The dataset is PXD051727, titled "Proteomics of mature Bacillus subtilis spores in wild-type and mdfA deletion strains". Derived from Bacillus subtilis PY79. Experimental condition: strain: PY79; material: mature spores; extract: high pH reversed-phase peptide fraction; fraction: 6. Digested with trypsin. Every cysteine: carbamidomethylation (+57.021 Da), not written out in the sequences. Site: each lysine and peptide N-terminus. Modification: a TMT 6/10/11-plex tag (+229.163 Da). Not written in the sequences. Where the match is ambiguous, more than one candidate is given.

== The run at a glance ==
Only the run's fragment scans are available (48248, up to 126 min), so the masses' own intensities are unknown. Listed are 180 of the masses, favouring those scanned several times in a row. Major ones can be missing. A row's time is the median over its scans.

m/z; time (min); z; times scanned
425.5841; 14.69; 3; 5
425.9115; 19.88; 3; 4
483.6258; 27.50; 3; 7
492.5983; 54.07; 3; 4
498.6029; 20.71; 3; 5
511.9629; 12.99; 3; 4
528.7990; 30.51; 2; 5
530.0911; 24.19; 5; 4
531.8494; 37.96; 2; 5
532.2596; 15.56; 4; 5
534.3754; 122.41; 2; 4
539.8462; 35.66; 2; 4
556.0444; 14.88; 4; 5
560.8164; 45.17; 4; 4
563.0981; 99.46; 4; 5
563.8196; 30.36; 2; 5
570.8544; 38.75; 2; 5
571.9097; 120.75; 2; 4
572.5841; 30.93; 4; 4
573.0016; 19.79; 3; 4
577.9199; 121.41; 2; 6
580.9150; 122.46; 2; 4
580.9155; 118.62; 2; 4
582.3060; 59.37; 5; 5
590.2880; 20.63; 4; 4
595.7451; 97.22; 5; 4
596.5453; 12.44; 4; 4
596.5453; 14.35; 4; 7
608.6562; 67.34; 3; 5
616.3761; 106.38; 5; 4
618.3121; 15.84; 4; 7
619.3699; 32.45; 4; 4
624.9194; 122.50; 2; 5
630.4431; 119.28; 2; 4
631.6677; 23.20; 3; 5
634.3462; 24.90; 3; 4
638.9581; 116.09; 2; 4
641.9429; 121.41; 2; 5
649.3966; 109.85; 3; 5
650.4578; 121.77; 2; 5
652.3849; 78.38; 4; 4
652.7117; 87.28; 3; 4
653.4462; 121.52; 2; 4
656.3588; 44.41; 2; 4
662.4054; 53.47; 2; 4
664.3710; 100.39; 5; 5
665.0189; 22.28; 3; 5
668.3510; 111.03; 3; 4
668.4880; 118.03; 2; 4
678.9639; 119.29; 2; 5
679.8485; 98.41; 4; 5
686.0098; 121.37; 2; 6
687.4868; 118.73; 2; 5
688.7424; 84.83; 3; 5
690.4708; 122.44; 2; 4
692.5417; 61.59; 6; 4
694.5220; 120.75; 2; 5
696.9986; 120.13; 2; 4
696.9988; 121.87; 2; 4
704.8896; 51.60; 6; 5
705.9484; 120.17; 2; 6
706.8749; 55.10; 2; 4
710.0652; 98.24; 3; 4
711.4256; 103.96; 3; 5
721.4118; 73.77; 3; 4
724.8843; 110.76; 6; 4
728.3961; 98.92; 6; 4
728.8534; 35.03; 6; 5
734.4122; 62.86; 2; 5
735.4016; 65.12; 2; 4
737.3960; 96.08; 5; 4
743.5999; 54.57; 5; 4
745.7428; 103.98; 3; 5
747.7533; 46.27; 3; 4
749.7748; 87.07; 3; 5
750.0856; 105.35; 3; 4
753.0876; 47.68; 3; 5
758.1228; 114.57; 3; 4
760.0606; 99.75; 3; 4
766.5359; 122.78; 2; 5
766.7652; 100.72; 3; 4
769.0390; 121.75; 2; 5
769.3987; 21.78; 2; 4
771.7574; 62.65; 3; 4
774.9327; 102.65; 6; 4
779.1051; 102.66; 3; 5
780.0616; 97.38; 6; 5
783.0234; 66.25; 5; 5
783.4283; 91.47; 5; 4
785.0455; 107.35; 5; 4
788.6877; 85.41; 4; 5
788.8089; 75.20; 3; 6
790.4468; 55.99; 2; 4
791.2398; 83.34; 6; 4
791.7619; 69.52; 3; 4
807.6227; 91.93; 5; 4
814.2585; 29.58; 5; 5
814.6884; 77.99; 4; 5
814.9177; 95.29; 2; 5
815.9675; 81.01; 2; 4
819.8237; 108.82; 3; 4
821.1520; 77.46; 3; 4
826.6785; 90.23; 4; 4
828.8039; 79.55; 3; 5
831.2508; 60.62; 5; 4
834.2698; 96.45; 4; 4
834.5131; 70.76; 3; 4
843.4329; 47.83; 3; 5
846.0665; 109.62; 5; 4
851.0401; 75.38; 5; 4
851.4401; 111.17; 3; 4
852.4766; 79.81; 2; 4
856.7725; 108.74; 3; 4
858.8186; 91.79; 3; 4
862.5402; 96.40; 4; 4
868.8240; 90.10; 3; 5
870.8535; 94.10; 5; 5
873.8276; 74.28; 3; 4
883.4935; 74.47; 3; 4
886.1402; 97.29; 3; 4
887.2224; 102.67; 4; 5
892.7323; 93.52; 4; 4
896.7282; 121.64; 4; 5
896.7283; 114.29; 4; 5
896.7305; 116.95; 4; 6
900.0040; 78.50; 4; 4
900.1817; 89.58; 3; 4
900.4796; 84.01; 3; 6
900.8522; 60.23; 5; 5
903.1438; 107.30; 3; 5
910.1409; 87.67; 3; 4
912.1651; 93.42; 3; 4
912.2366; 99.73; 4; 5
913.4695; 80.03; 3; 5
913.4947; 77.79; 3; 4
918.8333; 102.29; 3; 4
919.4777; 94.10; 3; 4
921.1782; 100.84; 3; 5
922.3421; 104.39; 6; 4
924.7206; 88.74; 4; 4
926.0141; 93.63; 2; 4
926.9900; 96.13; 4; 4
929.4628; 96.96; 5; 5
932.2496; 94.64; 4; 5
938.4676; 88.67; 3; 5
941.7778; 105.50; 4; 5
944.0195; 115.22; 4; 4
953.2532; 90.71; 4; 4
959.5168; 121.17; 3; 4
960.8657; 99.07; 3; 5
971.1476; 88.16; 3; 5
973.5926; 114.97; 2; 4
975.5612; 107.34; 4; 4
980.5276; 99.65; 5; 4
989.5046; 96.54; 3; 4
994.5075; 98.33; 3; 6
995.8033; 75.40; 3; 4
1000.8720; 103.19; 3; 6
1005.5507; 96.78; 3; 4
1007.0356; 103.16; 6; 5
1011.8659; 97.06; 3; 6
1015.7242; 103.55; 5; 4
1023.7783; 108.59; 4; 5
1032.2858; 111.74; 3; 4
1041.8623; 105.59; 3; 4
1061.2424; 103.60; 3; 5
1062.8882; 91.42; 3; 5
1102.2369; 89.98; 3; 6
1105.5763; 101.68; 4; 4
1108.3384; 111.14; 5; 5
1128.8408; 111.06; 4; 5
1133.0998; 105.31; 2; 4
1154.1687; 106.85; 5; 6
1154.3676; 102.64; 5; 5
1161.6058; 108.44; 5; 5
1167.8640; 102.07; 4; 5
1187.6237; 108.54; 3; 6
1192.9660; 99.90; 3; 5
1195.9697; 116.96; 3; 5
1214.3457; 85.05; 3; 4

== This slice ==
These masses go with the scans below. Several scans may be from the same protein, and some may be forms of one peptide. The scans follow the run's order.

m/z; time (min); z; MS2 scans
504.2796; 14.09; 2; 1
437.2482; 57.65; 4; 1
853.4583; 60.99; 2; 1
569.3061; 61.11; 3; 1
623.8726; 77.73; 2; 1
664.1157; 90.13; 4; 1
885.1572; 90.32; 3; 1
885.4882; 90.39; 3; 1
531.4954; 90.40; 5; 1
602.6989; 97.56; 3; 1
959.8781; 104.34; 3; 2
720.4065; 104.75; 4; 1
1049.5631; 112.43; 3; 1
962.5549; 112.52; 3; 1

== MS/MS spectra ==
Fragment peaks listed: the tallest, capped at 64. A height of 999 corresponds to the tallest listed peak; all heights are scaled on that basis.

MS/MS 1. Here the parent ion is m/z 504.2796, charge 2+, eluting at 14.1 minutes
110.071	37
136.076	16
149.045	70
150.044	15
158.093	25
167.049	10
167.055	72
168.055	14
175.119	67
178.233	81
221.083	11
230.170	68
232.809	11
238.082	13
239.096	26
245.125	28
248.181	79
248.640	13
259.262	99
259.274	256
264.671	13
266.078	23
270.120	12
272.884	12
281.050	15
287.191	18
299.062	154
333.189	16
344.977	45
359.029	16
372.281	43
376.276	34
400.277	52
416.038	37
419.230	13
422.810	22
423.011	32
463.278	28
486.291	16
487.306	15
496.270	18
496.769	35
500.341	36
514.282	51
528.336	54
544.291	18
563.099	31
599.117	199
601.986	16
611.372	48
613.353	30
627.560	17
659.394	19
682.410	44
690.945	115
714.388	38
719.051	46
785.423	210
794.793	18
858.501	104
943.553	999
Annotation: 175.119 -> y1, 333.189 -> y3, 287.191 -> b1, 400.277 -> b2, 528.336 -> b3, 158.093 -> y1-NH3, 245.125 -> y2-NH3, 611.372 -> b4-CH4SO, 682.410 -> b5-CH4SO, 372.281 -> a2, 500.341 -> a3, 230.170 -> intact tag
Peptide candidates: {"GIQM(ox)ASR": "high, 90%"}
Source protein: Surfactin synthase subunit 2 (srfAB, Q04747) (or a close relative)

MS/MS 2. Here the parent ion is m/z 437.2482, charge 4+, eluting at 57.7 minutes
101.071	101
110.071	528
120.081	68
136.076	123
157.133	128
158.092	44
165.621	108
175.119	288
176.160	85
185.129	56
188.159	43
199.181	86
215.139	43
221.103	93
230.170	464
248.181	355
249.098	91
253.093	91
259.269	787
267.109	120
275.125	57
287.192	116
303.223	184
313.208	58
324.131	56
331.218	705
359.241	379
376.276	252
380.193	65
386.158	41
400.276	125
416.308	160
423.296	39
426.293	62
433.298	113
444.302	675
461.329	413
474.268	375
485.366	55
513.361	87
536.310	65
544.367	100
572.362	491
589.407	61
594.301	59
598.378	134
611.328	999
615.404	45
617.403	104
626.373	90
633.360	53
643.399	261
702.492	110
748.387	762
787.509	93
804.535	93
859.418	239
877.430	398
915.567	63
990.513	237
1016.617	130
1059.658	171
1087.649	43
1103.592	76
Annotation: 175.119 -> y1, 359.241 -> y3, 474.268 -> y4, 611.328 -> y5, 748.387 -> y6, 877.430 -> y7, 990.513 -> y8, 1103.592 -> y9, 331.218 -> b1, 444.302 -> b2, 572.362 -> b3, 643.399 -> b4, 158.092 -> y1-NH3, 594.301 -> y5-NH3, 859.418 -> y7-H2O, 426.293 -> b2-H2O, 626.373 -> b4-NH3, 303.223 -> a1, 416.308 -> a2, 544.367 -> a3, 615.404 -> a4, 157.133 -> internal AL-CO, 185.129 -> internal AL, 249.098 -> internal EH-H2O, 253.093 -> internal HD, 267.109 -> internal EH, 275.125 -> internal HH, 324.131 -> internal HDA, 380.193 -> internal IEH, 101.071 -> Imm-Q, 110.071 -> Imm-H, 230.170 -> intact tag
Peptide candidates: {"TLQALIEHHDALR": "high, 90%"}
Source protein: Surfactin synthase subunit 2 (srfAB, Q04747) (or a close relative)

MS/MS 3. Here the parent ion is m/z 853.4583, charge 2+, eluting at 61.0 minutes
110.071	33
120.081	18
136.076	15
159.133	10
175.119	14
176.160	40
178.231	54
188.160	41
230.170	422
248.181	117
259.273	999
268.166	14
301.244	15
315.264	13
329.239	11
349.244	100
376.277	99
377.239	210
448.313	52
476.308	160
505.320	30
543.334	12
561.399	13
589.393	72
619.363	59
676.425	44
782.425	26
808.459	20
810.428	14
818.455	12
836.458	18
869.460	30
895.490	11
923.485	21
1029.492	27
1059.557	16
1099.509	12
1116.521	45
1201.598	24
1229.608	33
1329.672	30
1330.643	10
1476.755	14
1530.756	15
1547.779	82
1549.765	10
Annotation: 376.277 -> y1, 505.320 -> y2, 619.363 -> y3, 782.425 -> y4, 869.460 -> y5, 1029.492 -> y6, 1116.521 -> y7, 1229.608 -> y8, 377.239 -> b1, 476.308 -> b2, 589.393 -> b3, 676.425 -> b4, 836.458 -> b5, 923.485 -> b6, 349.244 -> a1, 448.313 -> a2, 561.399 -> a3, 808.459 -> a5, 895.490 -> a6, 120.081 -> Imm-F, 136.076 -> Imm-Y, 230.170 -> intact tag
Peptide candidates: {"FVLSCSYNEK picked at isotope +1": "very high, 99%"}
Source protein: Surfactin synthase subunit 2 (srfAB, Q04747)

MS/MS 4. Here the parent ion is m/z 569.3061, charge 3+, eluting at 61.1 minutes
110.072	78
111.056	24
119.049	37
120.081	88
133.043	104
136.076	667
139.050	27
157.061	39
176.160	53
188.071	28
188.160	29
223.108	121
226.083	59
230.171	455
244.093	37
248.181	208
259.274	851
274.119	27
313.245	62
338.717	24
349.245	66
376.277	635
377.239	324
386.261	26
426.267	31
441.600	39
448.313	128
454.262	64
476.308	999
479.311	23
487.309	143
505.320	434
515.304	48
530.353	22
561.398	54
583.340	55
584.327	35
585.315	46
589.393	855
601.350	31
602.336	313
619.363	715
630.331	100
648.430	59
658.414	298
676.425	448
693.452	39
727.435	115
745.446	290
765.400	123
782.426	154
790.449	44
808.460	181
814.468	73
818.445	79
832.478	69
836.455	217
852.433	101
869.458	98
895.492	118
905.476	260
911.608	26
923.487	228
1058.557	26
Annotation: 376.277 -> y1, 505.320 -> y2, 619.363 -> y3, 782.426 -> y4, 869.458 -> y5, 377.239 -> b1, 476.308 -> b2, 589.393 -> b3, 676.425 -> b4, 836.455 -> b5, 923.487 -> b6, 487.309 -> y2-H2O, 601.350 -> y3-H2O, 602.336 -> y3-NH3, 765.400 -> y4-NH3, 852.433 -> y5-NH3, 658.414 -> b4-H2O, 818.445 -> b5-H2O, 905.476 -> b6-H2O, 349.245 -> a1, 448.313 -> a2, 561.398 -> a3, 648.430 -> a4, 808.460 -> a5, 895.492 -> a6, 226.083 -> internal NE-H2O, 244.093 -> internal NE, 120.081 -> Imm-F, 133.043 -> Imm-C(cam), 136.076 -> Imm-Y, 230.171 -> intact tag
Peptide candidates: {"FVLSCSYNEK picked at isotope +1": "very high, 99%"}
Source protein: Surfactin synthase subunit 2 (srfAB, Q04747)

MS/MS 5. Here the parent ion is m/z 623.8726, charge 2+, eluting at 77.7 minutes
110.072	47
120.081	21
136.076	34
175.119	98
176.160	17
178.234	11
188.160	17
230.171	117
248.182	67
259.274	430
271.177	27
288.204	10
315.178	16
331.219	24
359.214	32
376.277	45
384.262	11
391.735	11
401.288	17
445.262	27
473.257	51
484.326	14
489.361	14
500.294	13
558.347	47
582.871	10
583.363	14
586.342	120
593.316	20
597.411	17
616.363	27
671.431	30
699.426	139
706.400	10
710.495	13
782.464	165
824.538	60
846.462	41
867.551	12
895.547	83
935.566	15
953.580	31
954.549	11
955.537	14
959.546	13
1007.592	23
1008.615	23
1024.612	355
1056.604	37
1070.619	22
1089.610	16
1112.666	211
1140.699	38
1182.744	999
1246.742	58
Annotation: 175.119 -> y1, 288.204 -> y2, 401.288 -> y3, 359.214 -> b1, 473.257 -> b2, 586.342 -> b3, 699.426 -> b4, 846.462 -> b5, 959.546 -> b6, 271.177 -> y2-NH3, 384.262 -> y3-NH3, 484.326 -> y4-CH4SO, 597.411 -> y5-CH4SO, 710.495 -> y6-CH4SO, 824.538 -> y7-CH4SO, 782.464 -> b5-CH4SO, 895.547 -> b6-CH4SO, 331.219 -> a1, 445.262 -> a2, 558.347 -> a3, 671.431 -> a4, 1246.742 -> p, 230.171 -> intact tag
Peptide candidates: {"ENLLM(ox)LIR": "very high, 99%"}
Source protein: Surfactin synthase subunit 2 (srfAB, Q04747)

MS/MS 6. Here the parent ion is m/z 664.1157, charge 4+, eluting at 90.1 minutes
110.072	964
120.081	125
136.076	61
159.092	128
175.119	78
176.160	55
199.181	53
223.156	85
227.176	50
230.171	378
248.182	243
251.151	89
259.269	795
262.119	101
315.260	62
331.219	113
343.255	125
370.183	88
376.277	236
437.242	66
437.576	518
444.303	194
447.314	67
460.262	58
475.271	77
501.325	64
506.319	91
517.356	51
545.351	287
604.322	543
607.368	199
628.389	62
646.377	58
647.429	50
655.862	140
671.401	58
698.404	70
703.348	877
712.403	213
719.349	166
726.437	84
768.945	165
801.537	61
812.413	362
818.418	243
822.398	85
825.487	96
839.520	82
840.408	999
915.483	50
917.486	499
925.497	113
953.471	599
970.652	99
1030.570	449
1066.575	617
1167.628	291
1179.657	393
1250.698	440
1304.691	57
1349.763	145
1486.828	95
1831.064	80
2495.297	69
Annotation: 175.119 -> y1, 604.322 -> y5, 719.349 -> y6, 818.418 -> y7, 917.486 -> y8, 1030.570 -> y9, 1167.628 -> y10, 1304.691 -> y11, 331.219 -> b1, 460.262 -> b2, 703.348 -> b5, 840.408 -> b6, 1066.575 -> b8, 1179.657 -> b9, 1250.698 -> b10, 1349.763 -> b11, 1486.828 -> b12, 822.398 -> b6-H2O, 812.413 -> a6, 199.181 -> internal LL-CO, 223.156 -> internal HL-CO, 227.176 -> internal LL, 251.151 -> internal HL, 110.072 -> Imm-H, 159.092 -> Imm-W, 230.171 -> intact tag
Peptide candidates: {"TEAGDHLLIAVHHLVVDGVSWR": "very high, 99%"}
Source protein: Surfactin synthase subunit 2 (srfAB, Q04747)

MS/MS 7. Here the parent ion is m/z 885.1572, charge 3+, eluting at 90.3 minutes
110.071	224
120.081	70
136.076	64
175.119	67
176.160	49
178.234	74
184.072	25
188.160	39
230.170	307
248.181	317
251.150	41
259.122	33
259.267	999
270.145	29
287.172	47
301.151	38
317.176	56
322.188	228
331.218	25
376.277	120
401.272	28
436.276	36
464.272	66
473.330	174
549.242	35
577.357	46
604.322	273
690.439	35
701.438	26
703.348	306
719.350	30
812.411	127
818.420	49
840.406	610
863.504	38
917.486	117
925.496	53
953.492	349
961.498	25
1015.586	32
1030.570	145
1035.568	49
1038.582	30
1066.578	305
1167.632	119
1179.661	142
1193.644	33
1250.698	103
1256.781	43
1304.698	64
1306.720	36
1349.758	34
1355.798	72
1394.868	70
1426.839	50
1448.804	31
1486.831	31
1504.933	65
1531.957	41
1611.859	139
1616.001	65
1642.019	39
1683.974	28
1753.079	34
Same neutral mass as scan 6, at another charge and at about the same time. Recurring here: scan 6's y1, y5, y6, y7, y8, y9, y10 and y11.
Annotation: 175.119 -> y1, 604.322 -> y5, 719.350 -> y6, 818.420 -> y7, 917.486 -> y8, 1030.570 -> y9, 1167.632 -> y10, 1304.698 -> y11, 331.218 -> b1, 703.348 -> b5, 840.406 -> b6, 953.492 -> b7, 1066.578 -> b8, 1179.661 -> b9, 1250.698 -> b10, 1349.758 -> b11, 1486.831 -> b12, 812.411 -> a6, 925.496 -> a7, 1038.582 -> a8, 251.150 -> internal HL, 110.071 -> Imm-H, 230.170 -> intact tag
Peptide candidates: {"TEAGDHLLIAVHHLVVDGVSWR": "high, 90%"}
Source protein: Surfactin synthase subunit 2 (srfAB, Q04747)

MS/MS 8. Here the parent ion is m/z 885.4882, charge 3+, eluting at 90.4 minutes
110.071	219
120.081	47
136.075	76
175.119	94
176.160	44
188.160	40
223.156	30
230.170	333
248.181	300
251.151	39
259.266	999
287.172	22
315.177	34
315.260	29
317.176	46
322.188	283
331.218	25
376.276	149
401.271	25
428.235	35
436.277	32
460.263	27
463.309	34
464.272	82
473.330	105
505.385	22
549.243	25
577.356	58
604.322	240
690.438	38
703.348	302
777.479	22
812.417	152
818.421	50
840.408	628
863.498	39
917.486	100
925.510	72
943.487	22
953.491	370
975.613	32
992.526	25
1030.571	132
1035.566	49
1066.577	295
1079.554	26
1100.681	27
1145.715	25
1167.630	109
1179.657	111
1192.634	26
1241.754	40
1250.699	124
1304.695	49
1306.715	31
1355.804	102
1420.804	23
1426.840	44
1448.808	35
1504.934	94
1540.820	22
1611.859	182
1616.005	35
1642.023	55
Annotation: 175.119 -> y1, 604.322 -> y5, 818.421 -> y7, 917.486 -> y8, 1030.571 -> y9, 1167.630 -> y10, 1304.695 -> y11, 331.218 -> b1, 460.263 -> b2, 703.348 -> b5, 840.408 -> b6, 953.491 -> b7, 1066.577 -> b8, 1179.657 -> b9, 1250.699 -> b10, 812.417 -> a6, 223.156 -> internal HL-CO, 251.151 -> internal HL, 110.071 -> Imm-H, 230.170 -> intact tag
Peptide candidates: {"TEAGDHLLIAVHHLVVDGVSWR picked at isotope +1": "very high, 99%"}
Source protein: Surfactin synthase subunit 2 (srfAB, Q04747)

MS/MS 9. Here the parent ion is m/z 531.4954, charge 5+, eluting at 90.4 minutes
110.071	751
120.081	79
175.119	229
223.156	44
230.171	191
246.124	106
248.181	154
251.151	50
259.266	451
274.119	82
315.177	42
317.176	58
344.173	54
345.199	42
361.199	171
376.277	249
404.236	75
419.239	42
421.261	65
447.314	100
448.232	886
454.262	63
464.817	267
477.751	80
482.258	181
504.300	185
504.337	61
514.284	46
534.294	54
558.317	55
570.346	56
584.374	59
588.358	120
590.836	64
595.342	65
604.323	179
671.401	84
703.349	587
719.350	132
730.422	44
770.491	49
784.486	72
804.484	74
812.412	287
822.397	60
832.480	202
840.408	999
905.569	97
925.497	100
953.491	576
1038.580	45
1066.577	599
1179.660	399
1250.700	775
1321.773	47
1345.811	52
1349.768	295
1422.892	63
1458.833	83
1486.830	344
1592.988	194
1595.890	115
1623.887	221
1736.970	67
The same neutral mass as scan 6, at another charge and at about the same time. The peaks in common include that scan's b8, b9, b10, b11, b12, y1, y5 and y6.
Annotation: 175.119 -> y1, 361.199 -> y2, 448.232 -> y3, 604.323 -> y5, 719.350 -> y6, 703.349 -> b5, 840.408 -> b6, 953.491 -> b7, 1066.577 -> b8, 1179.660 -> b9, 1250.700 -> b10, 1349.768 -> b11, 1486.830 -> b12, 1623.887 -> b13, 1736.970 -> b14, 344.173 -> y2-NH3, 822.397 -> b6-H2O, 812.412 -> a6, 925.497 -> a7, 1038.580 -> a8, 1321.773 -> a11, 1458.833 -> a12, 1595.890 -> a13, 223.156 -> internal HL-CO, 246.124 -> internal SW-CO, 251.151 -> internal HL, 274.119 -> internal SW, 110.071 -> Imm-H, 230.171 -> intact tag
Peptide candidates: {"TEAGDHLLIAVHHLVVDGVSWR": "very high, 99%"}
Source protein: Surfactin synthase subunit 2 (srfAB, Q04747)

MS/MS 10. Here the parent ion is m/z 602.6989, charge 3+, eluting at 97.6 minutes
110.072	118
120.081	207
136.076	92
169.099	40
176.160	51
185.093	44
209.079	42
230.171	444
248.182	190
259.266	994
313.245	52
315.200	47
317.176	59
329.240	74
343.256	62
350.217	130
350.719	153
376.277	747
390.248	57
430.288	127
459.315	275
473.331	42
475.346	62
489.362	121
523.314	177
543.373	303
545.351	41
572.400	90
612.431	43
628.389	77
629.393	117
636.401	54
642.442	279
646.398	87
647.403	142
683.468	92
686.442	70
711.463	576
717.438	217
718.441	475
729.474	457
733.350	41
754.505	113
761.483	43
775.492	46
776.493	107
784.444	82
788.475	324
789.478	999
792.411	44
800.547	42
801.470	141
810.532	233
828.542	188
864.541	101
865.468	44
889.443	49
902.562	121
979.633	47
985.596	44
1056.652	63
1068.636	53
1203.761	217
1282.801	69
Annotation: 376.277 -> y1, 523.314 -> y2, 636.401 -> y3, 865.468 -> y5, 329.240 -> b1, 430.288 -> b2, 543.373 -> b3, 642.442 -> b4, 729.474 -> b5, 828.542 -> b6, 1056.652 -> b8, 459.315 -> y2-CH4SO, 572.400 -> y3-CH4SO, 686.442 -> y4-CH4SO, 801.470 -> y5-CH4SO, 711.463 -> b5-H2O, 810.532 -> b6-H2O, 800.547 -> a6, 230.171 -> intact tag
Peptide candidates: {"VTIVSVIDNLM(ox)K": "very high, 99%"}
Source protein: N-acetyl-gamma-glutamyl-phosphate reductase (argC, P23715)

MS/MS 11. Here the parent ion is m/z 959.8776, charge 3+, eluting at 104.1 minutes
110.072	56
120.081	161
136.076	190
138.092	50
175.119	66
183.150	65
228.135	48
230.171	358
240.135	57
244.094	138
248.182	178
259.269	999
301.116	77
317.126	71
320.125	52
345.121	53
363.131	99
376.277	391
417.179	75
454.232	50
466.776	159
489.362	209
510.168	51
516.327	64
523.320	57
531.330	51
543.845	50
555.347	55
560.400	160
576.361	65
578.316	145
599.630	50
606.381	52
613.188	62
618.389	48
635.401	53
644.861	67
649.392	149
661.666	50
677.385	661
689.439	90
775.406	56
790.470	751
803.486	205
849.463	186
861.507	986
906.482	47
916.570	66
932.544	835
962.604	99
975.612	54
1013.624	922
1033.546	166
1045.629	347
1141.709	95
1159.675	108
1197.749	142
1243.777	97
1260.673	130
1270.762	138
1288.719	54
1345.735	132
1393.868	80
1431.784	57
Annotation: 376.277 -> y1, 489.362 -> y2, 560.400 -> y3, 689.439 -> y4, 803.486 -> y5, 916.570 -> y6, 1013.624 -> y7, 1270.762 -> y10, 578.316 -> b4, 677.385 -> b5, 790.470 -> b6, 861.507 -> b7, 932.544 -> b8, 1045.629 -> b9, 1159.675 -> b10, 1288.719 -> b11, 1345.735 -> b12, 649.392 -> a5, 228.135 -> internal IN, 244.094 -> internal NE, 301.116 -> internal NEG, 454.232 -> internal PLNE, 120.081 -> Imm-F, 136.076 -> Imm-Y, 230.171 -> intact tag
Peptide candidates: {"SGFGVIAAINEGYVGTVPLNEALK": "very high, 99%"}
Source protein: Uncharacterized protein YojN (yojN, O31850)

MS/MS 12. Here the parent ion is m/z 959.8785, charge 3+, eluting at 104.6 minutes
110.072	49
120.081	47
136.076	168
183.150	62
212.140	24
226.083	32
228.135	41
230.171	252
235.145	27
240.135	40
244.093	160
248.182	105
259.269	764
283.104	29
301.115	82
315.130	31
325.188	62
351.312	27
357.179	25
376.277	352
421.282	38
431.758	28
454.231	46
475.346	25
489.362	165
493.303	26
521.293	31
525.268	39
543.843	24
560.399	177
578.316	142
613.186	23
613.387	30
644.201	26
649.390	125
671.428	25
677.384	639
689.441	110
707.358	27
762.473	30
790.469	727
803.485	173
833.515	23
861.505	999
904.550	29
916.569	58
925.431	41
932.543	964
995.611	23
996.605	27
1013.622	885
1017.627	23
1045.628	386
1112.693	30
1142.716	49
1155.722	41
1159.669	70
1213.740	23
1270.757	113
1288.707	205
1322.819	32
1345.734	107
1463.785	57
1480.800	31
The same precursor as scan 11. The peaks in common include that scan's y1, y2, y3, y4, y5, y6, y7 and y10.
Annotation: 376.277 -> y1, 489.362 -> y2, 560.399 -> y3, 689.441 -> y4, 803.485 -> y5, 916.569 -> y6, 1013.622 -> y7, 1112.693 -> y8, 1213.740 -> y9, 1270.757 -> y10, 521.293 -> b3, 578.316 -> b4, 677.384 -> b5, 790.469 -> b6, 861.505 -> b7, 932.543 -> b8, 1045.628 -> b9, 1159.669 -> b10, 1288.707 -> b11, 1345.734 -> b12, 671.428 -> y4-H2O, 995.611 -> y7-H2O, 996.605 -> y7-NH3, 493.303 -> a3, 649.390 -> a5, 762.473 -> a6, 833.515 -> a7, 904.550 -> a8, 1017.627 -> a9, 226.083 -> internal NE-H2O, 228.135 -> internal IN, 244.093 -> internal NE, 283.104 -> internal NEG-H2O, 301.115 -> internal NEG, 315.130 -> internal NEA, 325.188 -> internal PLN, 357.179 -> internal INE, 454.231 -> internal PLNE, 525.268 -> internal PLNEA, 120.081 -> Imm-F, 136.076 -> Imm-Y, 230.171 -> intact tag
Peptide candidates: {"SGFGVIAAINEGYVGTVPLNEALK": "very high, 99%"}
Source protein: Uncharacterized protein YojN (yojN, O31850)

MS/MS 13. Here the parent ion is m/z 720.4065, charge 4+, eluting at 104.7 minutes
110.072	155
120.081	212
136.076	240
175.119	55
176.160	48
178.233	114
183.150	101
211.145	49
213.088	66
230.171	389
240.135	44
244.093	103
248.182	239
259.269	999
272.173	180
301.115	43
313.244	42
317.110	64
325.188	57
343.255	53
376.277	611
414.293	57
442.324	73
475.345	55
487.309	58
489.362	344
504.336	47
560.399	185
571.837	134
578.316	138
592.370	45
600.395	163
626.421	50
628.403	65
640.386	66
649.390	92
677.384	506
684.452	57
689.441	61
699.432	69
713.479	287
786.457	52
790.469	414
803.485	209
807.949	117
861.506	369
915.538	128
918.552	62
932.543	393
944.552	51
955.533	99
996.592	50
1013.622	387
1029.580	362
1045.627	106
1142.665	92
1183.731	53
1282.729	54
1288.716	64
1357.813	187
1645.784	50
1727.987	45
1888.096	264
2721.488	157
Annotation: 376.277 -> y1, 489.362 -> y2, 560.399 -> y3, 689.441 -> y4, 803.485 -> y5, 1013.622 -> y7, 578.316 -> b4, 677.384 -> b5, 790.469 -> b6, 861.506 -> b7, 932.543 -> b8, 1045.627 -> b9, 1288.716 -> b11, 786.457 -> y5-NH3, 996.592 -> y7-NH3, 649.390 -> a5, 183.150 -> internal PL-CO, 211.145 -> internal PL, 244.093 -> internal NE, 301.115 -> internal NEG, 325.188 -> internal PLN, 120.081 -> Imm-F, 136.076 -> Imm-Y, 230.171 -> intact tag
Peptide candidates: {"SGFGVIAAINEGYVGTVPLNEALK picked at isotope +1": "high, 85%", "SGFGVIAAIN(deam)EGYVGTVPLNEALK": "very low, 10%"}
Source protein: Uncharacterized protein YojN (yojN, O31850)

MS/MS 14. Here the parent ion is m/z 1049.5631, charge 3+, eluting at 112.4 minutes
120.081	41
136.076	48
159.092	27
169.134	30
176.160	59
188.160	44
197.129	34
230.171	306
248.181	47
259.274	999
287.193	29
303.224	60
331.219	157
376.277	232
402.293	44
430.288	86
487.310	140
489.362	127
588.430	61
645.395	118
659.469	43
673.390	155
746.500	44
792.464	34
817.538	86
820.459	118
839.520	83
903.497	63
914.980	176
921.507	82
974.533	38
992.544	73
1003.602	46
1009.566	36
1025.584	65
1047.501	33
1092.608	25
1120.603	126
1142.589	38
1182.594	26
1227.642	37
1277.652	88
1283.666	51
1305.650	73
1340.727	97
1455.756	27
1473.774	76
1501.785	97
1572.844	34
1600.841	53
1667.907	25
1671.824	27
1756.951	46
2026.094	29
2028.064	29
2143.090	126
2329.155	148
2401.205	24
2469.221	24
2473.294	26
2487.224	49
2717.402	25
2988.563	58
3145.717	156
Annotation: 376.277 -> y1, 489.362 -> y2, 588.430 -> y3, 659.469 -> y4, 746.500 -> y5, 817.538 -> y6, 1025.584 -> y8, 1227.642 -> y10, 1340.727 -> y11, 1455.756 -> y12, 1667.907 -> y14, 2717.402 -> y23, 331.219 -> b1, 430.288 -> b2, 487.310 -> b3, 673.390 -> b4, 820.459 -> b5, 921.507 -> b6, 992.544 -> b7, 1120.603 -> b8, 1283.666 -> b9, 2401.205 -> b20, 903.497 -> b6-H2O, 974.533 -> b7-H2O, 303.224 -> a1, 402.293 -> a2, 645.395 -> a4, 792.464 -> a5, 1092.608 -> a8, 169.134 -> internal PV-CO, 197.129 -> internal PV, 120.081 -> Imm-F, 136.076 -> Imm-Y, 159.092 -> Imm-W, 230.171 -> intact tag
Peptide candidates: {"TVGWFTAQYPVVLDISDADASAVIK and a sodium ion in place of a proton (+21.982 Da), position not fixed by the fragments": "high, 90%"}
Source protein: Surfactin synthase subunit 2 (srfAB, Q04747)

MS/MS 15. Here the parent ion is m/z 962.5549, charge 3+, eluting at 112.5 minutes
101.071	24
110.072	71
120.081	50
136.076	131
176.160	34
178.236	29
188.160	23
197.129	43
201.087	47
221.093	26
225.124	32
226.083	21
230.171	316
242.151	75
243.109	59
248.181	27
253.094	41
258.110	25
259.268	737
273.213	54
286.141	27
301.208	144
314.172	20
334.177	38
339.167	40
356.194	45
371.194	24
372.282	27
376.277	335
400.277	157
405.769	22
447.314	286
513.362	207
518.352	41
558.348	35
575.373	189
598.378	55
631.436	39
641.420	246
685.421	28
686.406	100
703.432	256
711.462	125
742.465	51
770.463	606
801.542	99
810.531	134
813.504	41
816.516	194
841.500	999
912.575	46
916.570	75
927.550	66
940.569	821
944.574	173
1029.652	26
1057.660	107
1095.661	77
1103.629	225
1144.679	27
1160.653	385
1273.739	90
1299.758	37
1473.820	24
Annotation: 376.277 -> y1, 447.314 -> y2, 575.373 -> y3, 703.432 -> y4, 816.516 -> y5, 944.574 -> y6, 1057.660 -> y7, 1299.758 -> y9, 301.208 -> b1, 400.277 -> b2, 513.362 -> b3, 641.420 -> b4, 770.463 -> b5, 841.500 -> b6, 940.569 -> b7, 1103.629 -> b8, 1160.653 -> b9, 1273.739 -> b10, 1473.820 -> b12, 558.348 -> y3-NH3, 685.421 -> y4-H2O, 686.406 -> y4-NH3, 927.550 -> y6-NH3, 273.213 -> a1, 372.282 -> a2, 742.465 -> a5, 813.504 -> a6, 912.575 -> a7, 201.087 -> internal EA, 221.093 -> internal YG, 242.151 -> internal IQ, 243.109 -> internal NQ, 258.110 -> internal QE, 314.172 -> internal LAE, 334.177 -> internal AVY, 356.194 -> internal LNQ, 371.194 -> internal IQE, 101.071 -> Imm-Q, 136.076 -> Imm-Y, 230.171 -> intact tag
Peptide candidates: {"AVIQEAVYGLAELNQLQIQQAK": "very high, 99%"}
Source protein: N-acetyl-gamma-glutamyl-phosphate reductase (argC, P23715)

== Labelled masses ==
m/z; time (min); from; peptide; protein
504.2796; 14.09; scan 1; GIQM(ox)ASR; srfAB (or a close relative)
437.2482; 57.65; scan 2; TLQALIEHHDALR; srfAB (or a close relative)
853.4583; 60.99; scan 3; FVLSCSYNEK picked at isotope +1; srfAB
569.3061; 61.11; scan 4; FVLSCSYNEK picked at isotope +1; srfAB
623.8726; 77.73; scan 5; ENLLM(ox)LIR; srfAB
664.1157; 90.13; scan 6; TEAGDHLLIAVHHLVVDGVSWR; srfAB
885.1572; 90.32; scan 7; TEAGDHLLIAVHHLVVDGVSWR; srfAB
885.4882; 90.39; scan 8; TEAGDHLLIAVHHLVVDGVSWR picked at isotope +1; srfAB
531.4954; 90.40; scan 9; TEAGDHLLIAVHHLVVDGVSWR; srfAB
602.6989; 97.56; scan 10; VTIVSVIDNLM(ox)K; argC
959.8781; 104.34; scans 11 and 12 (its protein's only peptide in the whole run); SGFGVIAAINEGYVGTVPLNEALK; yojN (rests on one peptide)
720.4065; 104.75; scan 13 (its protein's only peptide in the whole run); SGFGVIAAINEGYVGTVPLNEALK picked at isotope +1; yojN (rests on one peptide)
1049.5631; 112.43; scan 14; TVGWFTAQYPVVLDISDADASAVIK plus a sodium ion in place of a proton (+21.982 Da), site not determined; srfAB
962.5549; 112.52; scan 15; AVIQEAVYGLAELNQLQIQQAK; argC

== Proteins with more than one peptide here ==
- Scans 1, 2, 3, 4, 5, 6, 7, 8, 9 and 14: 6 peptides of Surfactin synthase subunit 2 (srfAB, Q04747). These scans cover residues 3072-3078, 3161-3173, 3240-3261, 3406-3430, 3514-3523 and 3539-3546 of its 3583 residues. 2 of the peptides could also come from a close relative.
- Scans 10 and 15: 2 peptides of N-acetyl-gamma-glutamyl-phosphate reductase (argC, P23715). These scans cover residues 121-142 and 305-316 of its 345 residues.